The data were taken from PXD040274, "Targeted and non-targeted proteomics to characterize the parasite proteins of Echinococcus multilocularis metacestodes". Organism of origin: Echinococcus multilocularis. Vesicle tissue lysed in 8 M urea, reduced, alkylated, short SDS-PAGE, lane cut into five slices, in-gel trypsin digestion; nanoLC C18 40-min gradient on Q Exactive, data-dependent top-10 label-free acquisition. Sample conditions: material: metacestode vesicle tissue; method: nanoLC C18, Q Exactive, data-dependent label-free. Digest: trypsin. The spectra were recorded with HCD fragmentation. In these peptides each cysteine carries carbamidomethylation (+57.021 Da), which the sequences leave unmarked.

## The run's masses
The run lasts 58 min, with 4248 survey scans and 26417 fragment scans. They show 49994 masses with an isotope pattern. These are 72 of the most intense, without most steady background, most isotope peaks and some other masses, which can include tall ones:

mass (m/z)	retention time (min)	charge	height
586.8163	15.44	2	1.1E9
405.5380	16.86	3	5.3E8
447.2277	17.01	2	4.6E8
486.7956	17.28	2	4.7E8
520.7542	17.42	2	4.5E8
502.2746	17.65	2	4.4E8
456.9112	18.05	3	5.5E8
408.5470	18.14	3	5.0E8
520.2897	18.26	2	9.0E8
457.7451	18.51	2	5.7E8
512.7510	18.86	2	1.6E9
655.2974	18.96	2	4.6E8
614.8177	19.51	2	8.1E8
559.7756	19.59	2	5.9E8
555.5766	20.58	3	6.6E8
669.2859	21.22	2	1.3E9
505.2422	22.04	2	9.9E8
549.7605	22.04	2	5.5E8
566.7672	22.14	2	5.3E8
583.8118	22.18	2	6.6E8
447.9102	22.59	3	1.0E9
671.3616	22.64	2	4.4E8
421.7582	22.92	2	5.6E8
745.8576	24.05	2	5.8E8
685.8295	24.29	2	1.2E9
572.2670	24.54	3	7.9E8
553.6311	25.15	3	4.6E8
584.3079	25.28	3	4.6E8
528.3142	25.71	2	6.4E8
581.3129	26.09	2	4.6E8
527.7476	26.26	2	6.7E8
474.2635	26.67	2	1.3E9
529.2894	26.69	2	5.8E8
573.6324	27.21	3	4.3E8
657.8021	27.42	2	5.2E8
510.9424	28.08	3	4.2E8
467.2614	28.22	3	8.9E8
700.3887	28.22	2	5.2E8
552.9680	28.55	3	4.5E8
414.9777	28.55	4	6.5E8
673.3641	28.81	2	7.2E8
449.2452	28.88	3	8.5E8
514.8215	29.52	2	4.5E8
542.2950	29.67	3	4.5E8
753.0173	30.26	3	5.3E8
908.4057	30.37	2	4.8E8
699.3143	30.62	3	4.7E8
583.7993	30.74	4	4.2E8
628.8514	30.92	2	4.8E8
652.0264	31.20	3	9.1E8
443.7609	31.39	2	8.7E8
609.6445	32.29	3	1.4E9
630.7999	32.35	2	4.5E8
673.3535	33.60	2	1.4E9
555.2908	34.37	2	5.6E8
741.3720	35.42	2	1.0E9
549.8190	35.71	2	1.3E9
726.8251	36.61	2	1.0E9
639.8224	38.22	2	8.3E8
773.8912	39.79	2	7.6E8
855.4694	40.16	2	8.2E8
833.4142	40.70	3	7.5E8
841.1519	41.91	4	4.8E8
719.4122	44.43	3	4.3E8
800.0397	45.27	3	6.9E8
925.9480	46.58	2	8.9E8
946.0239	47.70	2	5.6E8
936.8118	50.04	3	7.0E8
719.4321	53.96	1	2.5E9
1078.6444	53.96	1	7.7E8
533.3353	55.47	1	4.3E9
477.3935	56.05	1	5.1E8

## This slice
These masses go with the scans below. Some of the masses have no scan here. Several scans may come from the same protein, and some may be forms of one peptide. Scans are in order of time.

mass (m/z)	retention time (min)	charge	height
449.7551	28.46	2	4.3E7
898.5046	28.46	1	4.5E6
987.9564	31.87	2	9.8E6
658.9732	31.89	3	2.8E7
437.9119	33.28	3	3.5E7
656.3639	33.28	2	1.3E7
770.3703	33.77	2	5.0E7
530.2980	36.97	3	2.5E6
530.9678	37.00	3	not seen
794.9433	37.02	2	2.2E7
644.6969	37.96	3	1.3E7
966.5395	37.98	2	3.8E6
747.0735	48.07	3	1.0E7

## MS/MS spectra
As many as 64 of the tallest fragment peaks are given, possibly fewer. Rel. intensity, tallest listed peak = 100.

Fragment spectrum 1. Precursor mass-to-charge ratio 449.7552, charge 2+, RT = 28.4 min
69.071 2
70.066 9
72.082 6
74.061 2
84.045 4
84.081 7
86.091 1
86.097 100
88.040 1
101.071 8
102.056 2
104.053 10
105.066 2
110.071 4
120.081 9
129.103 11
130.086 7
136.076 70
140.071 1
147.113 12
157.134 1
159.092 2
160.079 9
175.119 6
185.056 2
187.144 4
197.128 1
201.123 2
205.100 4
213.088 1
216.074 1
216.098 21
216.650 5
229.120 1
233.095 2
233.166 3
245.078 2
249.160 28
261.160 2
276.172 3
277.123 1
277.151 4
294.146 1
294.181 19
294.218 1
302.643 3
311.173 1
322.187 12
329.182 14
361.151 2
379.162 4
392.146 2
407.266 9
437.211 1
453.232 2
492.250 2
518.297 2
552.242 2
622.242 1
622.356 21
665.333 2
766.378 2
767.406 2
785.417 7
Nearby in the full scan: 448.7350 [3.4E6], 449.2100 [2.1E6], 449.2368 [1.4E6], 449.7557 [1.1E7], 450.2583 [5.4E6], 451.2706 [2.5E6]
Best hit: LYSQLFK (almost certain)
Protein: glutamine--tRNA ligase (EmuJ_000248300, A0A087W1R7)
Annotation: 84.045 is Q-NH3 immonium | 84.081 is K-NH3 immonium | 86.097 is L/I immonium | 101.071 is Q immonium | 120.081 is F immonium | 129.103 is y1-H2O+ | 130.086 is y1-NH3+ | 136.076 is Y immonium | 147.113 is y1+ | 216.098 is SQ internal | 233.166 is LF-CO internal | 249.160 is a2+ | 261.160 is LF internal | 276.172 is y2-H2O+ | 277.151 is b2+ | 294.181 is y2+ | 311.173 is SQL-H2O internal | 329.182 is SQL internal | 361.151 is YSQ-H2O internal | 379.162 is YSQ internal | 407.266 is y3+ | 492.250 is b4+ | 518.297 is y4-NH3+ | 622.356 is y5+ | 767.406 is y6-H2O+ | 785.417 is y6+

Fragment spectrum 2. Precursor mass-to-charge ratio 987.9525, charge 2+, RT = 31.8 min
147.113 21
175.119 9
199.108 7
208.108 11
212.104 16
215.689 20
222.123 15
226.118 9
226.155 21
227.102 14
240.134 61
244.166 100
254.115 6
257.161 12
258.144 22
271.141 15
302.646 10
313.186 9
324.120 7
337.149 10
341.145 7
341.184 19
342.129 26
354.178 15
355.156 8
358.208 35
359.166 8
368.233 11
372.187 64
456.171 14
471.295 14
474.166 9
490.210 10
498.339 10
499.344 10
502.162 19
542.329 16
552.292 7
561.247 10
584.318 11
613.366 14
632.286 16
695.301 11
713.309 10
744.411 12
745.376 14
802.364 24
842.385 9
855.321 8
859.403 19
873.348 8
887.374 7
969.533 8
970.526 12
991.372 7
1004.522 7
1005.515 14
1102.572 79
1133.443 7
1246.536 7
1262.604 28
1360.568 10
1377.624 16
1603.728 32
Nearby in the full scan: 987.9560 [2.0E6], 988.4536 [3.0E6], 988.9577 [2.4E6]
Best hit: EKNPEDCPGGFMAALNPK (almost certain)
Protein: glutamine--tRNA ligase (EmuJ_000248300, A0A087W1R7)
Annotation: 147.113 is y1+ | 199.108 is PE-CO internal | 212.104 is NP internal | 226.155 is y2-H2O+ | 227.102 is PE internal | 240.134 is b2-H2O+ | 244.166 is y2+ | 258.144 is b2+ | 324.120 is PED-H2O internal | 341.145 is NPE internal | 341.184 is y3-NH3+ | 342.129 is PED internal | 354.178 is b3-H2O+ | 358.208 is y3+ | 372.187 is b3+ | 456.171 is NPED internal | 471.295 is y4+ | 490.210 is PGGFM internal | 502.162 is PEDC internal | 542.329 is y5+ | 561.247 is PGGFMA internal | 613.366 is y6+ | 695.301 is b6-H2O+ | 713.309 is b6+ | 744.411 is y7+ | 802.364 is y15++ | 855.321 is b7-H2O+ | 873.348 is b7+ | 1005.515 is y10+ | 1102.572 is y11+ | 1262.604 is y12+ | 1377.624 is y13+ | 1603.728 is y15+

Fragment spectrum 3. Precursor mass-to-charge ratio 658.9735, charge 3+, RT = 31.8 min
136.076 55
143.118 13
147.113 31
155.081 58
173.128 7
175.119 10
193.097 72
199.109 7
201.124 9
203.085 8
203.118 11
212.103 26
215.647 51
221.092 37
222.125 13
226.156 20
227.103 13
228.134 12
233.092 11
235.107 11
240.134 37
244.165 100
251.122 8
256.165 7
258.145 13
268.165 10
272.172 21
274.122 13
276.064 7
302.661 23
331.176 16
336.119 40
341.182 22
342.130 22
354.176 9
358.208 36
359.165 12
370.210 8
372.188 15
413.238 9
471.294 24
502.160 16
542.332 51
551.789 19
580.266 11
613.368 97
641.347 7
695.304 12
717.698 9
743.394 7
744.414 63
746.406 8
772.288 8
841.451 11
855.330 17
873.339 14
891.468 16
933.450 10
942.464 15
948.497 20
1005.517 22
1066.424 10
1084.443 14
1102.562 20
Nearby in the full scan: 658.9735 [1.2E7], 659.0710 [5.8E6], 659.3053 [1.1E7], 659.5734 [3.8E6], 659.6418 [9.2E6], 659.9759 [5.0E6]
Same neutral mass as scan 2, in a different charge state and at about the same time. Recurring here: scan 2's y2+, y3+, y4+, y5+, y6+, y7+, y10+ and y11+.
Best hit: EKNPEDCPGGFMAALNPK (almost certain)
Protein: glutamine--tRNA ligase (EmuJ_000248300, A0A087W1R7)
Annotation: 147.113 is y1+ | 155.081 is PG internal | 199.109 is PE-CO internal | 203.085 is MA internal | 212.103 is NP internal | 226.156 is y2-H2O+ | 227.103 is PE internal | 228.134 is LN internal | 240.134 is b2-H2O+ | 244.165 is y2+ | 256.165 is AAL internal | 258.145 is b2+ | 274.122 is MAA internal | 276.064 is DC internal | 341.182 is y3-NH3+ | 342.130 is PED internal | 354.176 is b3-H2O+ | 358.208 is y3+ | 370.210 is AALN internal | 372.188 is b3+ | 471.294 is y4+ | 502.160 is PEDC internal | 542.332 is y5+ | 551.789 is y11++ | 580.266 is b5-H2O+ | 613.368 is y6+ | 695.304 is b6-H2O+ | 744.414 is y7+ | 855.330 is b7-H2O+ | 873.339 is b7+ | 891.468 is y8+ | 948.497 is y9+ | 1005.517 is y10+ | 1066.424 is b10-H2O+ | 1084.443 is b10+ | 1102.562 is y11+

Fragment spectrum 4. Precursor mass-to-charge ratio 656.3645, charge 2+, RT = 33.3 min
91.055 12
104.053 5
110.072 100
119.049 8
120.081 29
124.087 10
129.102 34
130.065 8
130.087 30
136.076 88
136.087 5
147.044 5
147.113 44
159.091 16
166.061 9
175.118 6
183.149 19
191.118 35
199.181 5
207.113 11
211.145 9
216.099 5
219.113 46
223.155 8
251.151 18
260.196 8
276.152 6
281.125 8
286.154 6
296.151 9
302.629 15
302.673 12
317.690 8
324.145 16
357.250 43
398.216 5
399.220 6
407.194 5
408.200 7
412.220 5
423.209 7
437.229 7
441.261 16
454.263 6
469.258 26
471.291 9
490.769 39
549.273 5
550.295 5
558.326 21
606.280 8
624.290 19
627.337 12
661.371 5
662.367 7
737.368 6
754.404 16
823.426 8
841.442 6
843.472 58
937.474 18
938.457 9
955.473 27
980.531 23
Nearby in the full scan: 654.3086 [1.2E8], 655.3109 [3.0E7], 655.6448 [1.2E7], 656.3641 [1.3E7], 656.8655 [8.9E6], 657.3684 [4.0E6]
Best hit: AFIHWVSNPLK (almost certain)
Protein: glutamine--tRNA ligase (EmuJ_000248300, A0A087W1R7)
Annotation: 110.072 is H immonium | 120.081 is F immonium | 129.102 is y1-H2O+ | 130.087 is y1-NH3+ | 147.113 is y1+ | 159.091 is W immonium | 183.149 is PL-CO internal | 191.118 is a2+ | 211.145 is PL internal | 219.113 is b2+ | 223.155 is IH-CO internal | 251.151 is IH internal | 260.196 is y2+ | 286.154 is WV internal | 296.151 is HW-CO internal | 324.145 is HW internal | 357.250 is y3+ | 398.216 is FIH internal | 412.220 is b7-H2O++ | 437.229 is IHW internal | 441.261 is a4+ | 454.263 is y4-NH3+ | 469.258 is b4+ | 471.291 is y4+ | 490.769 is y8++ | 558.326 is y5+ | 754.404 is b6+ | 823.426 is b7-H2O+ | 841.442 is b7+ | 843.472 is y7+ | 937.474 is b8-H2O+ | 938.457 is b8-NH3+ | 955.473 is b8+ | 980.531 is y8+

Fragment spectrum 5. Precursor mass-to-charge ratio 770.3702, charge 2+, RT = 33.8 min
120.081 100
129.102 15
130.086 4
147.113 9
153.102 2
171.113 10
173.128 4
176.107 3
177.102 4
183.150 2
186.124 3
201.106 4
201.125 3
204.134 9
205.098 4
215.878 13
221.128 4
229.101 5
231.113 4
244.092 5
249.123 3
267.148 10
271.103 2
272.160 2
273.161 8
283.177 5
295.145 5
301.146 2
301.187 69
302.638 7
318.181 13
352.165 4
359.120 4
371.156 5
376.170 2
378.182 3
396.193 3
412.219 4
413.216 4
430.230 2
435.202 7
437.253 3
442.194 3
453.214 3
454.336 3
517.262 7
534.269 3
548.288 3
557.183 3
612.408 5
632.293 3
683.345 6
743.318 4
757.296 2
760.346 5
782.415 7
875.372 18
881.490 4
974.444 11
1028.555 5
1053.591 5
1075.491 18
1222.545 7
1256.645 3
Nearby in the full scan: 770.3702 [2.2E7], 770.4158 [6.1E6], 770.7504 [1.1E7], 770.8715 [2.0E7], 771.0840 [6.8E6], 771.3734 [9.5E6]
Best hit: IGFFTVDQDSEPGK (almost certain)
Protein: glutamine--tRNA ligase (EmuJ_000248300, A0A087W1R7)
Annotation: 120.081 is F immonium | 129.102 is y1-H2O+ | 130.086 is y1-NH3+ | 147.113 is y1+ | 153.102 is b2-H2O+ | 171.113 is b2+ | 173.128 is TV-CO internal | 177.102 is GF-CO internal | 186.124 is y2-H2O+ | 201.125 is TV internal | 204.134 is y2+ | 205.098 is GF internal | 221.128 is FT-CO internal | 231.113 is FT-H2O internal | 244.092 is DQ internal | 249.123 is FT internal | 267.148 is FF-CO internal | 283.177 is y3-H2O+ | 295.145 is FF internal | 301.187 is y3+ | 318.181 is b3+ | 352.165 is GFF internal | 359.120 is DQD internal | 371.156 is SEPG internal | 378.182 is FFT-H2O internal | 396.193 is FFT internal | 412.219 is y4-H2O+ | 430.230 is y4+ | 453.214 is GFFT internal | 517.262 is y5+ | 548.288 is b5-H2O+ | 632.293 is y6+ | 743.318 is y7-NH3+ | 760.346 is y7+ | 875.372 is y8+ | 974.444 is y9+ | 1075.491 is y10+
Probably co-isolated: KVIISAPSADAPMFVVGVNHEK/3 at m/z 770.42, with 413.216 is y3+ | 454.336 is b4+ | 612.408 is b6+ | 683.345 is y6+ | 782.415 is y7+ | 881.490 is y8+ | 1028.555 is y9+ | 1053.591 is b11+ | 1256.645 is y11+

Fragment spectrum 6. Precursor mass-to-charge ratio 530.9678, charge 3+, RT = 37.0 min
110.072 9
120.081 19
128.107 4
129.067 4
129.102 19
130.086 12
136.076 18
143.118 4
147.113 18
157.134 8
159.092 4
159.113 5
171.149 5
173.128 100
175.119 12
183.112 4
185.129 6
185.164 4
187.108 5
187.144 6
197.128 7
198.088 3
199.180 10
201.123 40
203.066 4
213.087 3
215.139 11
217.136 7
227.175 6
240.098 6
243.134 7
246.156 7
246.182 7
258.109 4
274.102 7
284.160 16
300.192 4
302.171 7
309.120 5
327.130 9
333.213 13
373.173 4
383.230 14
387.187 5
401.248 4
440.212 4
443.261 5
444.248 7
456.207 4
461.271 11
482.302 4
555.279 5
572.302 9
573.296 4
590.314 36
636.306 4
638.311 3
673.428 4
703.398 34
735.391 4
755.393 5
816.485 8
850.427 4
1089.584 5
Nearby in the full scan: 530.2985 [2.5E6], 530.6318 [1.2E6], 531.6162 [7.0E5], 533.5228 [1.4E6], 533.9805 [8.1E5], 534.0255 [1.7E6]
Best hit: SLTVVSDALIEQSVK at M+2 (almost certain)
Protein: glutamine--tRNA ligase (EmuJ_000248300, A0A087W1R7)
Annotation: 129.102 is y1-H2O+ | 130.086 is y1-NH3+ | 147.113 is y1+ | 157.134 is AL-CO internal | 159.113 is VS-CO internal | 173.128 is a2+ | 183.112 is b2-H2O+ | 185.129 is AL internal | 187.108 is VS internal | 187.144 is LT-CO internal | 197.128 is LT-H2O internal | 199.180 is LI-CO internal | 201.123 is b2+ | 203.066 is SD internal | 215.139 is LT internal | 227.175 is LI internal | 240.098 is EQ-H2O internal | 243.134 is IE internal | 246.182 is y2+ | 258.109 is EQ internal | 274.102 is SDA internal | 284.160 is b3-H2O+ | 300.192 is TVV internal | 302.171 is b3+ | 333.213 is y3+ | 373.173 is VSDA internal | 383.230 is b4-H2O+ | 387.187 is SDAL internal | 443.261 is y4-H2O+ | 444.248 is y4-NH3+ | 461.271 is y4+ | 482.302 is b5-H2O+ | 572.302 is y5-H2O+ | 590.314 is y5+ | 703.398 is y6+ | 755.393 is b8-H2O+ | 816.485 is y7+ | 1089.584 is y10+

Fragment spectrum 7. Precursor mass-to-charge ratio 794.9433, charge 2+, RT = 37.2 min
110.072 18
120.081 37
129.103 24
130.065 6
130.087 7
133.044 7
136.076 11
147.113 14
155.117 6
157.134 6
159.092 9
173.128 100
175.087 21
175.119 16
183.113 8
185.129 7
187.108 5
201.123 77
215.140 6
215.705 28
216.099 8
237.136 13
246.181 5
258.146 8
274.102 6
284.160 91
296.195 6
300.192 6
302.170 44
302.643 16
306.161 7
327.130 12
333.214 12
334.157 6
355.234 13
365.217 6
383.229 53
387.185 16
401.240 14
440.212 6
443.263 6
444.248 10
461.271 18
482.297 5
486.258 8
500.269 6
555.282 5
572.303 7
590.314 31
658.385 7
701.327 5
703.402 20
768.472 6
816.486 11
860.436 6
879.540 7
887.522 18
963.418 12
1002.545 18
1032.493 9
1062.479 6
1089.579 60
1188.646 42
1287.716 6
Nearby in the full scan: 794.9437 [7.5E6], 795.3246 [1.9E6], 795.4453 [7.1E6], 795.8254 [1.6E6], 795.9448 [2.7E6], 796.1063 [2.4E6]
Best hit: SLTVVSDALIEQSVK (almost certain)
Protein: glutamine--tRNA ligase (EmuJ_000248300, A0A087W1R7)
Annotation: 129.103 is y1-H2O+ | 130.087 is y1-NH3+ | 147.113 is y1+ | 157.134 is AL-CO internal | 173.128 is a2+ | 183.113 is b2-H2O+ | 185.129 is AL internal | 187.108 is VS internal | 201.123 is b2+ | 215.140 is LT internal | 216.099 is QS internal | 246.181 is y2+ | 274.102 is SDA internal | 284.160 is b3-H2O+ | 300.192 is TVV internal | 302.170 is b3+ | 333.214 is y3+ | 383.229 is b4-H2O+ | 387.185 is SDAL internal | 401.240 is b4+ | 443.263 is y4-H2O+ | 444.248 is y4-NH3+ | 461.271 is y4+ | 482.297 is b5-H2O+ | 572.303 is y5-H2O+ | 590.314 is y5+ | 703.402 is y6+ | 816.486 is y7+ | 887.522 is y8+ | 1002.545 is y9+ | 1089.579 is y10+ | 1188.646 is y11+ | 1287.716 is y12+

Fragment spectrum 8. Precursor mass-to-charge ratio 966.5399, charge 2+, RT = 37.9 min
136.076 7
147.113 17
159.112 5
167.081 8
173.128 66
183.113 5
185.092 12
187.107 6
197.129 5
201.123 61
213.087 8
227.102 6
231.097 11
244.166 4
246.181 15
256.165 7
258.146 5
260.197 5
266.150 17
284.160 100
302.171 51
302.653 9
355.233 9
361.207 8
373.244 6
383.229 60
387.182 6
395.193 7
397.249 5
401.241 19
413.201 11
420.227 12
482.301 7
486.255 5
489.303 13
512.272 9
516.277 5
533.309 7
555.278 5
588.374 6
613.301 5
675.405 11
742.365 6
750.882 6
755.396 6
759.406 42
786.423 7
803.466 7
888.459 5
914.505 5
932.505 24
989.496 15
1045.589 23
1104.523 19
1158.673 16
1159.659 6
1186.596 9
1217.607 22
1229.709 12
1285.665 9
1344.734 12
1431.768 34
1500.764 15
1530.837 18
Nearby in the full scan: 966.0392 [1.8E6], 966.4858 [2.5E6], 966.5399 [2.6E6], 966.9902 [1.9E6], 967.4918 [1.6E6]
Best hit: SLTVVSDALIEQSVKDVK at M+1 (almost certain)
Protein: glutamine--tRNA ligase (EmuJ_000248300, A0A087W1R7)
Annotation: 147.113 is y1+ | 159.112 is VS-CO internal | 173.128 is a2+ | 183.113 is b2-H2O+ | 187.107 is VS internal | 201.123 is b2+ | 246.181 is y2+ | 284.160 is b3-H2O+ | 302.171 is b3+ | 361.207 is y3+ | 373.244 is a4+ | 383.229 is b4-H2O+ | 401.241 is b4+ | 482.301 is b5-H2O+ | 489.303 is y4+ | 588.374 is y5+ | 675.405 is y6+ | 755.396 is b8-H2O+ | 803.466 is y7+ | 932.505 is y8+ | 1045.589 is y9+ | 1158.673 is y10+ | 1229.709 is y11+ | 1344.734 is y12+ | 1431.768 is y13+ | 1530.837 is y14+

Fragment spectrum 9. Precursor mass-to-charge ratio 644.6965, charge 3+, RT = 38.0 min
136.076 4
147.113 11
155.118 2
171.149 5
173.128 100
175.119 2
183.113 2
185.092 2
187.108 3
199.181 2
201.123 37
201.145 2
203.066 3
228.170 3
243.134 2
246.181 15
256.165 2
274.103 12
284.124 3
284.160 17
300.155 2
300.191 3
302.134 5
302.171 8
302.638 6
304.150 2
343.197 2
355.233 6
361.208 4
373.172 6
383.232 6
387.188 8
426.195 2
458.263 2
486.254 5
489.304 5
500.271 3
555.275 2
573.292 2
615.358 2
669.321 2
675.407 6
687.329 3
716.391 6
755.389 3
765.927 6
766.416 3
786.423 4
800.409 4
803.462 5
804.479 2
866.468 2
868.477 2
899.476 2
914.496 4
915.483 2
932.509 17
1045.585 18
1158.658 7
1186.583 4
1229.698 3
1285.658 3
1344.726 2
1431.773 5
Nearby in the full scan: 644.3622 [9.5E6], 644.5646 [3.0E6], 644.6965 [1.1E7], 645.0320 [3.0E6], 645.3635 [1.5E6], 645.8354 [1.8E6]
Best hit: SLTVVSDALIEQSVKDVK at M+1 (almost certain)
Protein: glutamine--tRNA ligase (EmuJ_000248300, A0A087W1R7)
Annotation: 147.113 is y1+ | 173.128 is a2+ | 183.113 is b2-H2O+ | 187.108 is VS internal | 201.123 is b2+ | 203.066 is SD internal | 228.170 is y2-H2O+ | 243.134 is IE internal | 246.181 is y2+ | 274.103 is SDA internal | 284.124 is VSD-H2O internal | 284.160 is b3-H2O+ | 300.155 is DAL internal | 300.191 is TVV internal | 302.134 is VSD internal | 302.171 is b3+ | 343.197 is y3-H2O+ | 361.208 is y3+ | 373.172 is VSDA internal | 383.232 is b4-H2O+ | 387.188 is SDAL internal | 489.304 is y4+ | 615.358 is y11++ | 675.407 is y6+ | 716.391 is y13++ | 755.389 is b8-H2O+ | 765.927 is y14++ | 786.423 is y7-NH3+ | 803.462 is y7+ | 868.477 is b9-H2O+ | 914.496 is y8-H2O+ | 915.483 is y8-NH3+ | 932.509 is y8+ | 1045.585 is y9+ | 1158.658 is y10+ | 1229.698 is y11+ | 1344.726 is y12+ | 1431.773 is y13+

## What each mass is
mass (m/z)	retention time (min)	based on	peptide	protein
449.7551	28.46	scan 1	LYSQLFK	glutamine--tRNA ligase (A0A087W1R7)
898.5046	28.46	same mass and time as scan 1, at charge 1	LYSQLFK	glutamine--tRNA ligase (A0A087W1R7)
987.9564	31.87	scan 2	EKNPEDCPGGFMAALNPK	glutamine--tRNA ligase (A0A087W1R7)
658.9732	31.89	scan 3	EKNPEDCPGGFMAALNPK	glutamine--tRNA ligase (A0A087W1R7)
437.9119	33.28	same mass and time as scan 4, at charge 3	AFIHWVSNPLK	glutamine--tRNA ligase (A0A087W1R7)
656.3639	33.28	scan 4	AFIHWVSNPLK	glutamine--tRNA ligase (A0A087W1R7)
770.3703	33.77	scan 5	IGFFTVDQDSEPGK	glutamine--tRNA ligase (A0A087W1R7)
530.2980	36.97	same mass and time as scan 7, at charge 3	SLTVVSDALIEQSVK	glutamine--tRNA ligase (A0A087W1R7)
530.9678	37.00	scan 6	SLTVVSDALIEQSVK at M+2	glutamine--tRNA ligase (A0A087W1R7)
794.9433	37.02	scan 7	SLTVVSDALIEQSVK	glutamine--tRNA ligase (A0A087W1R7)
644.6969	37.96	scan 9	SLTVVSDALIEQSVKDVK at M+1	glutamine--tRNA ligase (A0A087W1R7)
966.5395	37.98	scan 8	SLTVVSDALIEQSVKDVK at M+1	glutamine--tRNA ligase (A0A087W1R7)
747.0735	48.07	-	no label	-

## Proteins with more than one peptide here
- Scans 1, 2, 3, 4, 5, 6, 7, 8 and 9: 6 peptides of glutamine--tRNA ligase (EmuJ_000248300, A0A087W1R7). These scans cover residues 464-474, 479-521 and 531-544 of its 601 residues.